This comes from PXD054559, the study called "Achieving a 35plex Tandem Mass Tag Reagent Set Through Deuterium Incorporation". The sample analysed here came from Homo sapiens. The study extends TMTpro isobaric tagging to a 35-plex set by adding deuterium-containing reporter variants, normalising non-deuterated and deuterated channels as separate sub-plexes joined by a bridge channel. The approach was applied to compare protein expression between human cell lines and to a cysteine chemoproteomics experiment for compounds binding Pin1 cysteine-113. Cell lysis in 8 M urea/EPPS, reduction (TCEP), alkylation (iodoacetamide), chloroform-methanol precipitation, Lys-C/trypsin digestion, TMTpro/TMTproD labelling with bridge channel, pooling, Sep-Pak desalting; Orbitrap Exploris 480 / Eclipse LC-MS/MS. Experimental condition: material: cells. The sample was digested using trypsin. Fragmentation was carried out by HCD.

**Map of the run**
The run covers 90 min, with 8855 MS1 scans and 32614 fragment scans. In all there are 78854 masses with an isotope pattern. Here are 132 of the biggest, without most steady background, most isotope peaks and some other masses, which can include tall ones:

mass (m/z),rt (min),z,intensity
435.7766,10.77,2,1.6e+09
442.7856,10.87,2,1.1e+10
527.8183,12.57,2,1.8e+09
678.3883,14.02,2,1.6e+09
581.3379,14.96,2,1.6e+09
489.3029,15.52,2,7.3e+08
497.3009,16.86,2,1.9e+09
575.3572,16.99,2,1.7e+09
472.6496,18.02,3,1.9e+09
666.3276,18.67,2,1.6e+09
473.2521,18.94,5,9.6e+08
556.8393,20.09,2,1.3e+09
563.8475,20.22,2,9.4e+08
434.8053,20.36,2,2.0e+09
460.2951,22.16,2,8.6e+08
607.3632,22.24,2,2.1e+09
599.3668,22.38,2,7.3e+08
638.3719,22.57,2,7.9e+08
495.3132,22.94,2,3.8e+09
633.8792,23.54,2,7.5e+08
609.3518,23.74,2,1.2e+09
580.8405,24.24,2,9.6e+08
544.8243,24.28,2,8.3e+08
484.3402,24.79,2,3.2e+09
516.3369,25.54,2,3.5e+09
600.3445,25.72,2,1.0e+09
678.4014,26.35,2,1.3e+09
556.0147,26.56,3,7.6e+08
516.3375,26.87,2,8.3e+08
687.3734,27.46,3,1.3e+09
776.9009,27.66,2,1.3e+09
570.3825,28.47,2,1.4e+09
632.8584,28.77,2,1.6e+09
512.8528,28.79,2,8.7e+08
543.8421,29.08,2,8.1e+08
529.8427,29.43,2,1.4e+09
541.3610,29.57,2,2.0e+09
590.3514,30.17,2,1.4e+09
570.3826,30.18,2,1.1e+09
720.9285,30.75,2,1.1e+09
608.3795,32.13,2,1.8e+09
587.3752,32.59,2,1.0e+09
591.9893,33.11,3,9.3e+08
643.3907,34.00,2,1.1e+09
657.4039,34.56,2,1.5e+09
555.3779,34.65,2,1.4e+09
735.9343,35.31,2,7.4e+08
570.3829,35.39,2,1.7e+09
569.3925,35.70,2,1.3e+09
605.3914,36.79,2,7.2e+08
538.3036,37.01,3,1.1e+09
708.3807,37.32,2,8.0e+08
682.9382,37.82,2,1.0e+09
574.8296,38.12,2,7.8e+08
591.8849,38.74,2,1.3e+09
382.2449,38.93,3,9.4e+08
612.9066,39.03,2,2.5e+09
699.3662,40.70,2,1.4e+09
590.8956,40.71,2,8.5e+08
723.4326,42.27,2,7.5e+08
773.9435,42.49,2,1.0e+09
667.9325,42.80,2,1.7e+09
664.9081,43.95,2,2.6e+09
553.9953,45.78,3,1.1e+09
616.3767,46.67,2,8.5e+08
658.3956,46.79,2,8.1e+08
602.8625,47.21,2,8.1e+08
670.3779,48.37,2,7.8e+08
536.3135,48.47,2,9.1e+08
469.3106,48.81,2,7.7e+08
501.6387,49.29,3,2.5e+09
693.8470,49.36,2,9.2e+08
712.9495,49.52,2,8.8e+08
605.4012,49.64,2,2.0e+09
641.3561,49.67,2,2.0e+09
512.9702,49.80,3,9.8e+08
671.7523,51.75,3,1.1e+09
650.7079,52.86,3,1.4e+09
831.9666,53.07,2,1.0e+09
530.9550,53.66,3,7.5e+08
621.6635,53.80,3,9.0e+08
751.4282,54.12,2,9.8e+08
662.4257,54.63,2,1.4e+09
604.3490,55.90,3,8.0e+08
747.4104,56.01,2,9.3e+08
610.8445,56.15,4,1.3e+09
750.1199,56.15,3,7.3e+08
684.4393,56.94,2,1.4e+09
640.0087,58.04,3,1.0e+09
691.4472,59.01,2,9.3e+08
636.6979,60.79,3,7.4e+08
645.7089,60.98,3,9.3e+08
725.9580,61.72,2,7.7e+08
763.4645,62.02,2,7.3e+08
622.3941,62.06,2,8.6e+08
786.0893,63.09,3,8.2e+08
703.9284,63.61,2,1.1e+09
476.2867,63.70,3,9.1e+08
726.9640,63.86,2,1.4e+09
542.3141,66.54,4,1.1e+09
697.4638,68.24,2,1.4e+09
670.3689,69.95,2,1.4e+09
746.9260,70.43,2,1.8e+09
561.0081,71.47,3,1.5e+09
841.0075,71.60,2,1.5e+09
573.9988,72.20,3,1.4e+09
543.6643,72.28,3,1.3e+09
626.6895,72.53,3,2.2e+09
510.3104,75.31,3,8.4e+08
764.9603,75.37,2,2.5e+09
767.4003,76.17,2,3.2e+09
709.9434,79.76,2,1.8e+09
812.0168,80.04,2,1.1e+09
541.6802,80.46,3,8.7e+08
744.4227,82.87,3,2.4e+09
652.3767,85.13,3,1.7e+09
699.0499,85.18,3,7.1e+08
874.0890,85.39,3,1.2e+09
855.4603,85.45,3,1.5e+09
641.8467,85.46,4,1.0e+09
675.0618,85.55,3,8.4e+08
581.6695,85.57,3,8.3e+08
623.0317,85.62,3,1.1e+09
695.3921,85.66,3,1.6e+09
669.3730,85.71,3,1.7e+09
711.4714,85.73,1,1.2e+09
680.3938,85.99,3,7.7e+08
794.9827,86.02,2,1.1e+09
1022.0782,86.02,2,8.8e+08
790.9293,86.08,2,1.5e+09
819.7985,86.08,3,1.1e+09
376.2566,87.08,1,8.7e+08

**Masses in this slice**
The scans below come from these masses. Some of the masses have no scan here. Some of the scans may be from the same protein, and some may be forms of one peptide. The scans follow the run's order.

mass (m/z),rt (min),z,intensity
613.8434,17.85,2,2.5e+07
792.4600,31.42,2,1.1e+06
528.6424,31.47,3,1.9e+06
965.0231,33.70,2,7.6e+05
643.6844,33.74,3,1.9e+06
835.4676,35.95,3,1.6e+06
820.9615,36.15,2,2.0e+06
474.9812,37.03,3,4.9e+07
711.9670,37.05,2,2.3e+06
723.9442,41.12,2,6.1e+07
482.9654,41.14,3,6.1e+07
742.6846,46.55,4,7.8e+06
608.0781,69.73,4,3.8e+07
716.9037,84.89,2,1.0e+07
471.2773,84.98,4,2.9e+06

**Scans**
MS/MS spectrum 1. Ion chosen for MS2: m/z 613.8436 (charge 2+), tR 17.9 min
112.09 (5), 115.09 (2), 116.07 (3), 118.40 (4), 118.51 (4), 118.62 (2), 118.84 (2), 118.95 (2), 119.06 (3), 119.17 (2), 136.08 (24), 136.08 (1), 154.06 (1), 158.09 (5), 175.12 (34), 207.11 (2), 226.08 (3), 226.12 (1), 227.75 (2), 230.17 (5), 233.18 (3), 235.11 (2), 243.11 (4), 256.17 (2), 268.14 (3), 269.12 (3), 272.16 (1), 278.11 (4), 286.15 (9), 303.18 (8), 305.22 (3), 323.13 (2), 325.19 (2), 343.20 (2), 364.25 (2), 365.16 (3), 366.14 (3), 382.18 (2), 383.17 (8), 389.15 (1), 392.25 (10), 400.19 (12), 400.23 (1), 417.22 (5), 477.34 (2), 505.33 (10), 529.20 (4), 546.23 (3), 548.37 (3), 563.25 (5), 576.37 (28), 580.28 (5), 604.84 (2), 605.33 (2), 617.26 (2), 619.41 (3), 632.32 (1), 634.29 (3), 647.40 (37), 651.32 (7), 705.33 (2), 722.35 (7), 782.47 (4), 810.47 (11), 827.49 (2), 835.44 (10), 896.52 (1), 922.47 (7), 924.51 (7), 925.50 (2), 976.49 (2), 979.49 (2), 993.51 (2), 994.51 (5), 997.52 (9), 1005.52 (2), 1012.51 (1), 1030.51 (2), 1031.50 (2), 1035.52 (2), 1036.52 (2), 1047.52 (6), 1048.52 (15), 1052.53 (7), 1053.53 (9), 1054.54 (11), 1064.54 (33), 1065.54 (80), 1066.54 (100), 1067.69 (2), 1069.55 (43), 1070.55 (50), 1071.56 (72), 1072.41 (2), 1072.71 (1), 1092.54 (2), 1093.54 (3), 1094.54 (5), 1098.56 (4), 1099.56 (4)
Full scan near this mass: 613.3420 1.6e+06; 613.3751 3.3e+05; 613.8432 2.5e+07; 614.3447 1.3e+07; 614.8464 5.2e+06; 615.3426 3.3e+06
Interpreted peaks: Imm-R-NH3 at 112.09; Imm-Y at 136.08; y1-NH3 at 158.09; y1 at 175.12; LAA internal at 256.17; y2-NH3 at 286.15; y2 at 303.18; intact tag at 305.22; a1 at 364.25; b1 at 392.25; y3-NH3 at 400.19; y3 at 417.22; a2 at 477.34; b2 at 505.33; a3 at 548.37; y4-NH3 at 563.25; b3 at 576.37; y4 at 580.28; parent-H2O^2 at 604.84; parent-NH3^2 at 605.33; a4 at 619.41; y5-NH3 at 634.29; b4 at 647.40; y5 at 651.32; y6-NH3 at 705.33; y6 at 722.35; a5 at 782.47; b5 at 810.47; y7 at 835.44; a6 at 896.52; b6 at 924.51
Peptide matches:
1) [+304.2071]-SLAAYNQR (0.99)
Protein: Programmed cell death 6-interacting protein (PDCD6IP, Q8WUM4)

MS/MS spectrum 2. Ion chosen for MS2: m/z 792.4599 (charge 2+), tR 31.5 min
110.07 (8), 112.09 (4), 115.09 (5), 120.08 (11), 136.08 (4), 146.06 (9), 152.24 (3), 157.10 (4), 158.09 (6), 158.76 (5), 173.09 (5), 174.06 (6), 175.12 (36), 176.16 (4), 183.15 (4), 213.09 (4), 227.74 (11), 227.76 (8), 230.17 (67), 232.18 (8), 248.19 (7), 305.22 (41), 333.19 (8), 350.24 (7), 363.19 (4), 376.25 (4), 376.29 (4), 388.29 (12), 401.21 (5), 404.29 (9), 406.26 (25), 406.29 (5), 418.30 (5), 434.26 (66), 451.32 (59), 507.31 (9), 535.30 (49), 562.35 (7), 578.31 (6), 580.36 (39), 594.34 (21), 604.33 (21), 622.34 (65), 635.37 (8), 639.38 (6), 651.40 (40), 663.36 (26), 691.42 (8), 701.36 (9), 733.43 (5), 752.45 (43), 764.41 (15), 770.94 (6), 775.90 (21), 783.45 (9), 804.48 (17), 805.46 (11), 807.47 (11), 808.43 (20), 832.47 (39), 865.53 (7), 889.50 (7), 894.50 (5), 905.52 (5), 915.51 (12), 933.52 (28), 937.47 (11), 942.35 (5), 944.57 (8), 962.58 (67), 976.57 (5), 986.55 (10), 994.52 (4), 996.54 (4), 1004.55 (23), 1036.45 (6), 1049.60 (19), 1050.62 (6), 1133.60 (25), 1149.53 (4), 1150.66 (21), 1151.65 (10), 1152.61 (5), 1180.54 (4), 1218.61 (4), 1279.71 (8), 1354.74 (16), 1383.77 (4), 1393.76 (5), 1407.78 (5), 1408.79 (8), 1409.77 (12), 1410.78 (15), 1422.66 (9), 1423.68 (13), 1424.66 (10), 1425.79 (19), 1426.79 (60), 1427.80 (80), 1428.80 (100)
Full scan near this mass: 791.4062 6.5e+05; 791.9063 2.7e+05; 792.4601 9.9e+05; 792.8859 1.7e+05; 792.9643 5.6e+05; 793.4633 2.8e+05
Interpreted peaks: TA internal at 173.09; intact tag at 305.22; a1 at 406.26; b1 at 434.26; y1 at 451.32; a2 at 507.31; b2 at 535.30; y2-H2O at 562.35; y2 at 580.36; a3 at 594.34; b3-H2O at 604.33; b3 at 622.34; y3 at 651.40; y4 at 752.45; parent-H2O^2 at 783.45; a5 at 804.48; b5 at 832.47; y5 at 865.53; a6 at 905.52; b6-H2O at 915.51; b6 at 933.52; y6-H2O at 944.57; y6 at 962.58; a7 at 976.57; b7-H2O at 986.55; b7 at 1004.55; b8 at 1133.60; y8 at 1150.66
Peptide matches:
1) [+304.2071]-ETSPLTAEK[+304.2071] (0.99)
Protein: G1/S-specific cyclin-D2 (CCND2, P30279)

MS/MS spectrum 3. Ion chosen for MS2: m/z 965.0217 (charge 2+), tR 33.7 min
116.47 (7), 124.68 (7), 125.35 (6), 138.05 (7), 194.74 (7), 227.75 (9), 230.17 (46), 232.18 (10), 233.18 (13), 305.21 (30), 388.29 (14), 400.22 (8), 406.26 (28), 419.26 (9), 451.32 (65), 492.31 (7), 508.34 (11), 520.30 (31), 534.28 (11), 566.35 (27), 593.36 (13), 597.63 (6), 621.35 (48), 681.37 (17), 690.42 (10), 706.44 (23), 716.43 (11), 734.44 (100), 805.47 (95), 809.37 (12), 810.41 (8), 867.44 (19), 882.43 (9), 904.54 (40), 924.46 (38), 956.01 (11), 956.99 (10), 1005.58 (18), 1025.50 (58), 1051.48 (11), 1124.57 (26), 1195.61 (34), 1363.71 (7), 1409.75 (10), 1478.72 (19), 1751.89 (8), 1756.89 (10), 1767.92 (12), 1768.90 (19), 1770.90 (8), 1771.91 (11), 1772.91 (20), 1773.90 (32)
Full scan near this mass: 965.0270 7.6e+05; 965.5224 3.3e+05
Interpreted peaks: intact tag at 305.21; NTLA internal at 400.22; b1 at 406.26; y1 at 451.32; a2 at 492.31; b2 at 520.30; y2 at 566.35; a3 at 593.36; b3 at 621.35; y3 at 681.37; a4 at 706.44; b4-H2O at 716.43; b4 at 734.44; b5 at 805.47; y4 at 810.41; y5 at 867.44; b6 at 904.54; y6 at 924.46; parent-H2O^2 at 956.01; b7 at 1005.58; y7 at 1025.50; y8 at 1124.57; y9 at 1195.61; y11 at 1409.75; b12 at 1478.72
Peptide matches:
1) [+304.2071]-TNTLAVTGGEDDK[+304.2071] (0.99)
Protein: Angio-associated migratory cell protein (AAMP, Q13685)

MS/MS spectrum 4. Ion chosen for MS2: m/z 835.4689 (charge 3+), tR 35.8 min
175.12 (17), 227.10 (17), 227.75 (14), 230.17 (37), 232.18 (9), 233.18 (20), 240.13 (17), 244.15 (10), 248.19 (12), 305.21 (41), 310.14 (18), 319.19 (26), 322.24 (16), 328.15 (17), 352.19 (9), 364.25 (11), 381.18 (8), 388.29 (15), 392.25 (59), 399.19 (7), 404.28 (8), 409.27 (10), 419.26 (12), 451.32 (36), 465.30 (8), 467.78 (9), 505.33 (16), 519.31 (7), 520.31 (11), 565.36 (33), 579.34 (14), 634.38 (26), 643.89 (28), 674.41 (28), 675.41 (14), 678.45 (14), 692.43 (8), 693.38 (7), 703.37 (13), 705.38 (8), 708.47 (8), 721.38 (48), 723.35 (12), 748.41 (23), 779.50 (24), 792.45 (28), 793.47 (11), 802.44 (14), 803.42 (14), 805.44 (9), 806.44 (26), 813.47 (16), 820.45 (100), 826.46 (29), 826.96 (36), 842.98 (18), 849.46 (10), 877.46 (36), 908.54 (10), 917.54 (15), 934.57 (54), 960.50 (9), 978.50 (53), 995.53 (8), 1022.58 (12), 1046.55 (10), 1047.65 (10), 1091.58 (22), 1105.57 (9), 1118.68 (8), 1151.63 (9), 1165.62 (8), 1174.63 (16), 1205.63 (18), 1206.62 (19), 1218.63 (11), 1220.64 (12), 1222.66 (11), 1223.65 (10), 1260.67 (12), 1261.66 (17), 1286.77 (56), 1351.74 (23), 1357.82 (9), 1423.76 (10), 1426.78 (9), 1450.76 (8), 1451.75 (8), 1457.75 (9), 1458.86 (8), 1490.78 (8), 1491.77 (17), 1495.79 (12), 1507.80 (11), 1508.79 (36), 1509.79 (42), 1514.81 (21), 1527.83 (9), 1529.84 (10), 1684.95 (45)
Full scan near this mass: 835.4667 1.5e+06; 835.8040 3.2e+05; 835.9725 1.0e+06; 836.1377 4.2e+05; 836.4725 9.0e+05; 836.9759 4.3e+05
Interpreted peaks: y1 at 175.12; APA internal at 240.13; intact tag at 305.21; PET-H2O internal at 310.14; PET internal at 328.15; PETA internal at 399.19; b1 at 419.26; y5^2 at 467.78; b2 at 520.31; y9^2 at 643.89; a4 at 693.38; b4-H2O at 703.37; y3 at 708.47; b4 at 721.38; a5 at 792.45; b5-H2O at 802.44; b5-NH3 at 803.42; b5 at 820.45; y13^2 at 842.98; y5-NH3 at 917.54; y5 at 934.57; b7 at 1046.55; y6 at 1047.65; y7 at 1118.68; b9 at 1218.63; y9 at 1286.77; y10 at 1357.82; b12 at 1457.75; y11 at 1458.86; y13 at 1684.95
Peptide matches:
1) [+304.2071]-NTNSVPETAPAAIPETK[+304.2071]R (0.99)
Protein: Double-stranded RNA-specific adenosine deaminase (ADAR, P55265)

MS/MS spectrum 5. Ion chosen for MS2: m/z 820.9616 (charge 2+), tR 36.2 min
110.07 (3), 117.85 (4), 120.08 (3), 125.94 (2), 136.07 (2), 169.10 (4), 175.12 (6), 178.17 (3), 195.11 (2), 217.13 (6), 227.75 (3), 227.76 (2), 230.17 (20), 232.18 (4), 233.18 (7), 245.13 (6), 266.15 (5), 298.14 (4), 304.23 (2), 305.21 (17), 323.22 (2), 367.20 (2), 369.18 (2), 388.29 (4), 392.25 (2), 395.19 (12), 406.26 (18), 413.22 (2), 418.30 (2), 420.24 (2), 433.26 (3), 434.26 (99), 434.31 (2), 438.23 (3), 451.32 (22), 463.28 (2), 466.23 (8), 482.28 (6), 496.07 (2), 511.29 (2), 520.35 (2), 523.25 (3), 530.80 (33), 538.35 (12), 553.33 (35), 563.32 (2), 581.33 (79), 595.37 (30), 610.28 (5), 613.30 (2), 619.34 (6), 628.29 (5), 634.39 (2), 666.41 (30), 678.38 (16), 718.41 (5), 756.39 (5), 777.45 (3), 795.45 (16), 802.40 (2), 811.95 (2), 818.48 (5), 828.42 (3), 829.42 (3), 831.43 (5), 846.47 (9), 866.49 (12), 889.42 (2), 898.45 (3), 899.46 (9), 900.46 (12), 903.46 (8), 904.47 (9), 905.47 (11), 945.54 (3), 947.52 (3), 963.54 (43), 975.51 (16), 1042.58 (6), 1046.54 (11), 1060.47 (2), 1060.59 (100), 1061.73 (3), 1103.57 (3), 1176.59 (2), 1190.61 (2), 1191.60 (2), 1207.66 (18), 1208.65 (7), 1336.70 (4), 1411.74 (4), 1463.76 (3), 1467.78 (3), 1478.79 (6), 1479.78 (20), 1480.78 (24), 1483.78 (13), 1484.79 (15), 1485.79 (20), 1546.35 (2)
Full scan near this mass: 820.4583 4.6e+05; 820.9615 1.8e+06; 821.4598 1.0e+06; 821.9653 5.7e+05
Interpreted peaks: Imm-F at 120.08; PA internal at 169.10; PP internal at 195.11; FP-CO internal at 217.13; FP internal at 245.13; PPA internal at 266.15; PAE internal at 298.14; intact tag at 305.21; PAEA internal at 369.18; PPAE internal at 395.19; a1 at 406.26; FPPA internal at 413.22; b1 at 434.26; y1 at 451.32; PPAEA internal at 466.23; y7^2 at 482.28; y2-H2O at 520.35; PPAEAG internal at 523.25; y8^2 at 530.80; y2 at 538.35; a2 at 553.33; b2-H2O at 563.32; b2 at 581.33; y3 at 595.37; y4 at 666.41; b3 at 678.38; y5-H2O at 777.45; y5 at 795.45; parent-H2O^2 at 811.95; a5 at 818.48; b5 at 846.47; y6 at 866.49; y7-H2O at 945.54; a6 at 947.52; y7 at 963.54; b6 at 975.51; y8-H2O at 1042.58; b7 at 1046.54; y8 at 1060.59; b8 at 1103.57; b9 at 1190.61; y9 at 1207.66
Peptide matches:
1) [+304.2071]-EFPPAEAGSK[+304.2071] (0.99)
Protein: Double-stranded RNA-specific adenosine deaminase (ADAR, P55265)

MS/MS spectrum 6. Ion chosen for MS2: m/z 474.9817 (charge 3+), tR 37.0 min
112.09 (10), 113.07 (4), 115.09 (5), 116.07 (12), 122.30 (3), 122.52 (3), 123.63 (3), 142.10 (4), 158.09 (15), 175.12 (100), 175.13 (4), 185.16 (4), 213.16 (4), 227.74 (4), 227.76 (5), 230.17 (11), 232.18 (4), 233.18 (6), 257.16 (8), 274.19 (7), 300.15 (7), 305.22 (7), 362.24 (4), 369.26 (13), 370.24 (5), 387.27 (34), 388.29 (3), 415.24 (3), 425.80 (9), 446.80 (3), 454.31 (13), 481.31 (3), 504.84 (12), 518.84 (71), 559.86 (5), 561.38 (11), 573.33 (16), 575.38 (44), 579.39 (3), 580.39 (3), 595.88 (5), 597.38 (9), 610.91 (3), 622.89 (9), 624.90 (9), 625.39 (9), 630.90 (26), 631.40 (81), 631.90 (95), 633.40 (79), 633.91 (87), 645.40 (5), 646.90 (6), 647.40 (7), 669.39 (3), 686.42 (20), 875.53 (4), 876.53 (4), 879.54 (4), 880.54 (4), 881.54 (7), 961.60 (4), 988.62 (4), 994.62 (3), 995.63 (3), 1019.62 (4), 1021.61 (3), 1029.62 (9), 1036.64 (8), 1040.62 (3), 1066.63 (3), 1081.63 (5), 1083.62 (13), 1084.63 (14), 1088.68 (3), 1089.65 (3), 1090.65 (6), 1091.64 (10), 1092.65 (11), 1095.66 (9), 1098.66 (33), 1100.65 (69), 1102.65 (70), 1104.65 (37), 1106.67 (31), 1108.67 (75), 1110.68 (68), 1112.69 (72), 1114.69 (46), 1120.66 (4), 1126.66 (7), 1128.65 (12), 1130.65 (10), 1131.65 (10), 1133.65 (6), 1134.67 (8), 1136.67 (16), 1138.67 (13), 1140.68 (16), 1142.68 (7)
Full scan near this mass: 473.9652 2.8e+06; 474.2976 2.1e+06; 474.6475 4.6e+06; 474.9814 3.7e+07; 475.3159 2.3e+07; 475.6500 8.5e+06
Interpreted peaks: Imm-R-NH3 at 112.09; y1-NH3 at 158.09; y1 at 175.12; y2-NH3 at 257.16; y2 at 274.19; IGE internal at 300.15; intact tag at 305.22; b1^2 at 369.26; y3-NH3 at 370.24; y3 at 387.27; b2^2 at 425.80; b3^2 at 454.31; b4^2 at 518.84; y5 at 573.33; b5^2 at 575.38; b6^2 at 624.90; y6-NH3 at 669.39; y6 at 686.42
Peptide matches:
1) [+304.2071]-K[+304.2071]IGELVR (0.98)
Protein: Double-stranded RNA-specific adenosine deaminase (ADAR, P55265)

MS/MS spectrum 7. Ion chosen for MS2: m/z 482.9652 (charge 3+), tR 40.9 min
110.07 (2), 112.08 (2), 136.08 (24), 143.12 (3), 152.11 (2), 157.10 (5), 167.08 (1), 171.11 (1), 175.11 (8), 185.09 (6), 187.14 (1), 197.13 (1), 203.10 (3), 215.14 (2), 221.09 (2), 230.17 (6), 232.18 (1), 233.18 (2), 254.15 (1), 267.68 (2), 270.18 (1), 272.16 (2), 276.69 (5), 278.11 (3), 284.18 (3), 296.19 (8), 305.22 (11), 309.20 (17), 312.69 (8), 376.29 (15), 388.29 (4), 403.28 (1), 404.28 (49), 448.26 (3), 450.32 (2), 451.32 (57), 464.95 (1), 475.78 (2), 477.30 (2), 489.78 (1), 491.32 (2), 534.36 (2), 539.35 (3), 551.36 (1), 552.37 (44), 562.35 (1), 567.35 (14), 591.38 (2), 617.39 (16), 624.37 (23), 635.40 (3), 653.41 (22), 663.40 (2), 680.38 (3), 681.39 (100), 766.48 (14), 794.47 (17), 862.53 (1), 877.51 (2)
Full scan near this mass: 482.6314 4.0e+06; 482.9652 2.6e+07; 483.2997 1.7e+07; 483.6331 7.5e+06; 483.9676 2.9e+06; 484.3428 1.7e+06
Interpreted peaks: Imm-Y at 136.08; GL-CO internal at 143.12; GL internal at 171.11; TT-CO internal at 175.11; TT-H2O internal at 185.09; LT-CO internal at 187.14; LT-H2O internal at 197.13; TT internal at 203.10; LT internal at 215.14; YG internal at 221.09; GLT-H2O internal at 254.15; y2-H2O^2 at 267.68; GLT internal at 272.16; y2^2 at 276.69; YGG internal at 278.11; intact tag at 305.22; a1 at 376.29; b1 at 404.28; y1 at 451.32; y2-H2O at 534.36; a2 at 539.35; y2 at 552.37; b2 at 567.35; b3 at 624.37; y3-H2O at 635.40; y3 at 653.41; b4 at 681.39; a5 at 766.48; b5 at 794.47; y6-H2O at 862.53; b6-H2O at 877.51
Peptide matches:
1) [+304.2071]-VYGGLTTK[+304.2071] (0.99)
Protein: Programmed cell death 6-interacting protein (PDCD6IP, Q8WUM4)

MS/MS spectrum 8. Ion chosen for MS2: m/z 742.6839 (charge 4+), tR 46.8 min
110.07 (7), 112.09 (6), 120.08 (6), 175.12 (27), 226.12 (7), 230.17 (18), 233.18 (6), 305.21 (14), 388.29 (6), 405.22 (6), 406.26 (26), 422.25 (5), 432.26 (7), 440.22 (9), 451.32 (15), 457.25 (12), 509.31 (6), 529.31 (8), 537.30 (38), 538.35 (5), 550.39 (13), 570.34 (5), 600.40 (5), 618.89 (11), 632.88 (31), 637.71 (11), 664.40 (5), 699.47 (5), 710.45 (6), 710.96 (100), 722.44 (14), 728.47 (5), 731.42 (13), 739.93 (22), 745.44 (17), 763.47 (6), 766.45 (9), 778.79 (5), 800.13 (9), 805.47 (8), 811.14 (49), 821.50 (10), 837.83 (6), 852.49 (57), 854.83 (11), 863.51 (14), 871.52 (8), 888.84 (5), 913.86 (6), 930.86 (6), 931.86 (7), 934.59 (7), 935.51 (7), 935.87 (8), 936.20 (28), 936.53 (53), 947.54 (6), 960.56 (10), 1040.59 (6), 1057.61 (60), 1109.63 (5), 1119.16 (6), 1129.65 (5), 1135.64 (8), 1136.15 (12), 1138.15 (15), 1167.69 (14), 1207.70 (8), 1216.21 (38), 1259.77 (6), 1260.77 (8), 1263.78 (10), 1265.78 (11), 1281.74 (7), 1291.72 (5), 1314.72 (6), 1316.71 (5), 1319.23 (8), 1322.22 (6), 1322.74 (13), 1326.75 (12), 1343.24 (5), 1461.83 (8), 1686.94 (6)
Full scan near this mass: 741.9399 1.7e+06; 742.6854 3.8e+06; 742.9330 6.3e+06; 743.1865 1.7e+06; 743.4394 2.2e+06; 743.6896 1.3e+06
Interpreted peaks: Imm-R-NH3 at 112.09; y1 at 175.12; PQ internal at 226.12; intact tag at 305.21; b1 at 406.26; PPAR internal at 422.25; y8^2 at 432.26; y4-NH3 at 440.22; y4 at 457.25; a2 at 509.31; y10^2 at 529.31; b2 at 537.30; y5 at 570.34; b6^2 at 632.88; b12^3 at 637.71; y14^2 at 739.93; b8^2 at 745.44; y7 at 766.45; y19^3 at 778.79; b17^3 at 800.13; y20^3 at 811.14; b18^3 at 837.83; y16^2 at 852.49; y21^3 at 854.83; y8 at 863.51; b12-NH3^2 at 947.54; y9 at 960.56; y10-NH3 at 1040.59; y10 at 1057.61; y18^2 at 1119.16; y19^2 at 1167.69; y20-NH3^2 at 1207.70; y20^2 at 1216.21; y21^2 at 1281.74; y14-NH3 at 1461.83; y16-NH3 at 1686.94
Peptide matches:
1) [+304.2071]-TMPPTK[+304.2071]PQPPARPPPPVLPANR (0.99)
Protein: Programmed cell death 6-interacting protein (PDCD6IP, Q8WUM4)

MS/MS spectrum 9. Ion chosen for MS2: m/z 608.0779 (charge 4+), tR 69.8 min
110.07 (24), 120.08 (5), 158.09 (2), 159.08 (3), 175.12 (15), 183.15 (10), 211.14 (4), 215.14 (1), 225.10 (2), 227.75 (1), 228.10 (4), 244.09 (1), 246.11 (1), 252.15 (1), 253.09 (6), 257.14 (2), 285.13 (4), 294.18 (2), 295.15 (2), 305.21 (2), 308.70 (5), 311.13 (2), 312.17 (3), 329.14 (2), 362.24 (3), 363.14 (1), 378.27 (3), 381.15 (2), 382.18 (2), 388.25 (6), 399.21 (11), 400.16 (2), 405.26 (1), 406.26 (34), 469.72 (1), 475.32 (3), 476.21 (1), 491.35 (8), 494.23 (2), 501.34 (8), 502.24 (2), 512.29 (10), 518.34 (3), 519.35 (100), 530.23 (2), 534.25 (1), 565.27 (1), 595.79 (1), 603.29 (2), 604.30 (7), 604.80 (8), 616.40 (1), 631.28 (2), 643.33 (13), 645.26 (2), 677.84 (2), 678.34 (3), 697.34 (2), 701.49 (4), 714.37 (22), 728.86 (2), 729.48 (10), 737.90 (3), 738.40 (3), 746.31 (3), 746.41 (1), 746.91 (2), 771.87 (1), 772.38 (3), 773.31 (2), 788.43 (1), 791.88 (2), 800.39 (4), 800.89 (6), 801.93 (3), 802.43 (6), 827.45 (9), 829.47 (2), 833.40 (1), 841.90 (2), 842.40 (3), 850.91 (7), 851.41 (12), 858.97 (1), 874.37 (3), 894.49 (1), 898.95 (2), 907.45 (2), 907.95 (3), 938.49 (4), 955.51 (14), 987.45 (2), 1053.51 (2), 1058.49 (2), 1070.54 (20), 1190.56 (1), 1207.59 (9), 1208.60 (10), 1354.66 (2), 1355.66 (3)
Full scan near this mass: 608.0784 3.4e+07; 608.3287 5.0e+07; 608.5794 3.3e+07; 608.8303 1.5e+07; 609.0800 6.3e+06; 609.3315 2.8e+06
Interpreted peaks: Imm-H at 110.07; Imm-F at 120.08; y1-NH3 at 158.09; TG internal at 159.08; y1 at 175.12; LP-CO internal at 183.15; LP internal at 211.14; LT internal at 215.14; SH internal at 225.10; TGS-H2O internal at 228.10; DQ internal at 244.09; TGS internal at 246.11; HD internal at 253.09; FH-CO internal at 257.14; FH internal at 285.13; y2-NH3 at 295.15; intact tag at 305.21; y2 at 312.17; a1 at 378.27; HDQ internal at 381.15; y3-NH3 at 382.18; y3 at 399.21; FHD internal at 400.16; b1 at 406.26; a2 at 491.35; HDQI internal at 494.23; b2-H2O at 501.34; y4 at 512.29; b2 at 519.35; y10-NH3^2 at 595.79; y10^2 at 604.30; y10^2 isotope at 604.80; b3 at 616.40; y5 at 643.33; y11^2 at 677.84; y11^2 isotope at 678.34; y6-NH3 at 697.34; a4 at 701.49; y6 at 714.37; b4 at 729.48; b11^2 at 737.90; b11^2 isotope at 738.40; y13^2 at 771.87; y14-NH3^2 at 791.88; y14^2 at 800.39; y14^2 isotope at 800.89; b12^2 at 801.93; y7 at 827.45; y15-H2O^2 at 841.90; y15-NH3^2 at 842.40; y15^2 at 850.91; y15^2 isotope at 851.41; y16-NH3^2 at 898.95; y16^2 at 907.45; y16^2 isotope at 907.95; y8-NH3 at 938.49; y8 at 955.51; y9-NH3 at 1053.51; y9 at 1070.54; y10-NH3 at 1190.56; y10 at 1207.59; y10 isotope at 1208.60; y11 at 1354.66; y11 isotope at 1355.66
Peptide matches:
1) [+304.2071]-TLPLTGSTFHDQIAMLSHR (0.99)
Protein: Double-stranded RNA-specific adenosine deaminase (ADAR, P55265)

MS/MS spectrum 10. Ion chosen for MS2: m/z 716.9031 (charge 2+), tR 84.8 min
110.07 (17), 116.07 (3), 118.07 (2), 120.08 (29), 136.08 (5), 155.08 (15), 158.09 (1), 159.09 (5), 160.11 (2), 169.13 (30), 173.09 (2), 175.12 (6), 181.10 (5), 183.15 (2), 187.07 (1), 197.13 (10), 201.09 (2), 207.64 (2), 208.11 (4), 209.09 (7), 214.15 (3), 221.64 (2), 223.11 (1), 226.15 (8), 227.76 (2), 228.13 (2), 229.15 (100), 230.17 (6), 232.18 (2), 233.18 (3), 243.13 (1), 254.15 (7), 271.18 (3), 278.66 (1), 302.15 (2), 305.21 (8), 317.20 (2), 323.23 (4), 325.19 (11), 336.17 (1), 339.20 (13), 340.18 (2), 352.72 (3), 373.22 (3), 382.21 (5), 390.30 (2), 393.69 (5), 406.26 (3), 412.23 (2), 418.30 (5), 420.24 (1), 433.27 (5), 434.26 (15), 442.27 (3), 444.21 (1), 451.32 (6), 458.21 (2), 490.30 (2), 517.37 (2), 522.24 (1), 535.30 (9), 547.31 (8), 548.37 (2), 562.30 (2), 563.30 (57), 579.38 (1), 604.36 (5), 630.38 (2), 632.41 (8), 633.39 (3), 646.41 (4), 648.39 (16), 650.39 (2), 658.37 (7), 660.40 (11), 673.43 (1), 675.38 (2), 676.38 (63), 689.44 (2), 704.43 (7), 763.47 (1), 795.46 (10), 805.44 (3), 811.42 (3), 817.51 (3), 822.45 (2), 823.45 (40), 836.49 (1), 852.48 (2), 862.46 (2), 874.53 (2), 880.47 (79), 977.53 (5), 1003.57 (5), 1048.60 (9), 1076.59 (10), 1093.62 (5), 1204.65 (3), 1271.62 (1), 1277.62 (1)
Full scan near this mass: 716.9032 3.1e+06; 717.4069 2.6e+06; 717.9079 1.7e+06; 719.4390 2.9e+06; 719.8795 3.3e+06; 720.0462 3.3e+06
Interpreted peaks: Imm-F at 120.08; GP internal at 155.08; PV-CO internal at 169.13; PV internal at 197.13; VQ internal at 228.13; y2 at 229.15; EI internal at 243.13; GPV internal at 254.15; FGP internal at 302.15; intact tag at 305.21; PVQ internal at 325.19; y3-H2O at 339.20; y3-NH3 at 340.18; GPVQ internal at 382.21; a1 at 406.26; b1 at 434.26; a2 at 535.30; b2 at 563.30; a3 at 648.39; b3-H2O at 658.37; b3 at 676.38; a4 at 795.46; b4-H2O at 805.44; b4 at 823.45; a5 at 852.48; b5-H2O at 862.46; b5 at 880.47; b6 at 977.53; a7 at 1048.60; b7 at 1076.59; b8 at 1204.65
Peptide matches:
1) [+304.2071]-EEIFGPVQPL (0.85)
2) [+304.2071]-EEIFGPVQPI (0.10)
The I/L forms fit the peaks equally well.
Protein: Retinaldehyde dehydrogenase 3 (ALDH1A3, P47895) (or a close relative)

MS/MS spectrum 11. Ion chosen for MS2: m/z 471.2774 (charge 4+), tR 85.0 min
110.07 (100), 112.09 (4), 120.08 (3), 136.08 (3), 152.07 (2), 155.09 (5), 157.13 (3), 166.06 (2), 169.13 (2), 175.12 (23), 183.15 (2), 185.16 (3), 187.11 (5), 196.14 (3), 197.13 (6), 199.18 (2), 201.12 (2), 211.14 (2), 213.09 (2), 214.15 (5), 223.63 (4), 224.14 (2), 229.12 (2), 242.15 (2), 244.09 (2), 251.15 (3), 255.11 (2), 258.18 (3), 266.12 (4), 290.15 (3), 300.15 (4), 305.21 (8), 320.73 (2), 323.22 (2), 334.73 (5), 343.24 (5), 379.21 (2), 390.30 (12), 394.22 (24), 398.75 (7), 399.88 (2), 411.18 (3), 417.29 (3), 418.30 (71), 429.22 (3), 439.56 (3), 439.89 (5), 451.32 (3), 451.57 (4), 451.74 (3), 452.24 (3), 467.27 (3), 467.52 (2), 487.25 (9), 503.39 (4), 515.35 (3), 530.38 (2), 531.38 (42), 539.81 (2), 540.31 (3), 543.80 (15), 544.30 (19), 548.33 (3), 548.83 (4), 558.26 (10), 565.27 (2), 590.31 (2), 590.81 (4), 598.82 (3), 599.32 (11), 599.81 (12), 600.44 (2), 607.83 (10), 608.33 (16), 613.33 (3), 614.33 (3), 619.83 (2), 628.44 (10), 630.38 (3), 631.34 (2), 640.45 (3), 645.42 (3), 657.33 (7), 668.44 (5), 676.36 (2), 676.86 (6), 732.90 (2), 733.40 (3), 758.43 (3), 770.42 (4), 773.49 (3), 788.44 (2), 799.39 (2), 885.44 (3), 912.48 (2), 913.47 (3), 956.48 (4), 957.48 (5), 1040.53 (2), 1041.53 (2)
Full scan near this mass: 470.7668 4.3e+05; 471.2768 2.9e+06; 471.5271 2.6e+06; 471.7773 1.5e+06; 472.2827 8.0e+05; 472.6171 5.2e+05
Interpreted peaks: Imm-H at 110.07; Imm-R-NH3 at 112.09; y1 at 175.12; DL-CO internal at 201.12; QL-CO internal at 214.15; y3^2 at 223.63; DL internal at 229.12; QL internal at 242.15; LH internal at 251.15; HQ internal at 266.12; y2 at 290.15; LAD internal at 300.15; intact tag at 305.21; b3^2 at 334.73; LHQ internal at 379.21; a1 at 390.30; y6^2 at 394.22; b4^2 at 398.75; b1 at 418.30; y3-NH3 at 429.22; y7^2 at 451.74; y8^2 at 487.25; a2 at 503.39; b2 at 531.38; b7-NH3^2 at 539.81; b7-NH3^2 isotope at 540.31; y9^2 at 543.80; y9^2 isotope at 544.30; b7^2 at 548.33; b7^2 isotope at 548.83; y4-NH3 at 558.26; y10-H2O^2 at 598.82; y10-NH3^2 at 599.32; y10-NH3^2 isotope at 599.81; y10^2 at 607.83; a3 at 640.45; y5-NH3 at 657.33; b3 at 668.44; y11^2 at 676.36; y12^2 at 732.90; y6-NH3 at 770.42; y7-NH3 at 885.44; y8-NH3 at 956.48
Peptide matches:
1) [+304.2071]-LLHQLADLVERDR (0.99)
Protein: Retinaldehyde dehydrogenase 3 (ALDH1A3, P47895)

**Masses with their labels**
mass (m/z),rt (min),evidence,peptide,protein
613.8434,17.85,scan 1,[+304.2071]-SLAAYNQR,PDCD6IP
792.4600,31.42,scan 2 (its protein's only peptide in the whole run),[+304.2071]-ETSPLTAEK[+304.2071],CCND2 (rests on one peptide)
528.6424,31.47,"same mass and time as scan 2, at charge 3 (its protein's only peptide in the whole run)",[+304.2071]-ETSPLTAEK[+304.2071],CCND2 (rests on one peptide)
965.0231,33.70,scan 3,[+304.2071]-TNTLAVTGGEDDK[+304.2071],AAMP
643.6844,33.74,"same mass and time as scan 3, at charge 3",[+304.2071]-TNTLAVTGGEDDK[+304.2071],AAMP
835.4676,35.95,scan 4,[+304.2071]-NTNSVPETAPAAIPETK[+304.2071]R,ADAR
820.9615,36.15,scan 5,[+304.2071]-EFPPAEAGSK[+304.2071],ADAR
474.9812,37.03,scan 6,[+304.2071]-K[+304.2071]IGELVR,ADAR
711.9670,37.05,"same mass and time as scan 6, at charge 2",[+304.2071]-K[+304.2071]IGELVR,ADAR
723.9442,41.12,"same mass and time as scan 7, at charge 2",[+304.2071]-VYGGLTTK[+304.2071],PDCD6IP
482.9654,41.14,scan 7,[+304.2071]-VYGGLTTK[+304.2071],PDCD6IP
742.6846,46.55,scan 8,[+304.2071]-TMPPTK[+304.2071]PQPPARPPPPVLPANR,PDCD6IP
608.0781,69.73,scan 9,[+304.2071]-TLPLTGSTFHDQIAMLSHR,ADAR
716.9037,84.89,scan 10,[+304.2071]-EEIFGPVQPL,ALDH1A3 (or a close relative)
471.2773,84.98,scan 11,[+304.2071]-LLHQLADLVERDR,ALDH1A3

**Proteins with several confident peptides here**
- Scans 1, 7 and 8: 3 peptides of Programmed cell death 6-interacting protein (PDCD6IP, Q8WUM4). These scans cover residues 366-373, 607-614 and 746-767 of its 868 residues.
- Scans 4, 5, 6 and 9: 4 peptides of Double-stranded RNA-specific adenosine deaminase (ADAR, P55265). These scans cover residues 368-385, 545-554, 715-721 and 832-850 of its 1226 residues.
- Scans 10 and 11: 2 peptides of Retinaldehyde dehydrogenase 3 (ALDH1A3, P47895). These scans cover residues 99-111 and 410-419 of its 512 residues. 1 of the peptides could also come from a close relative.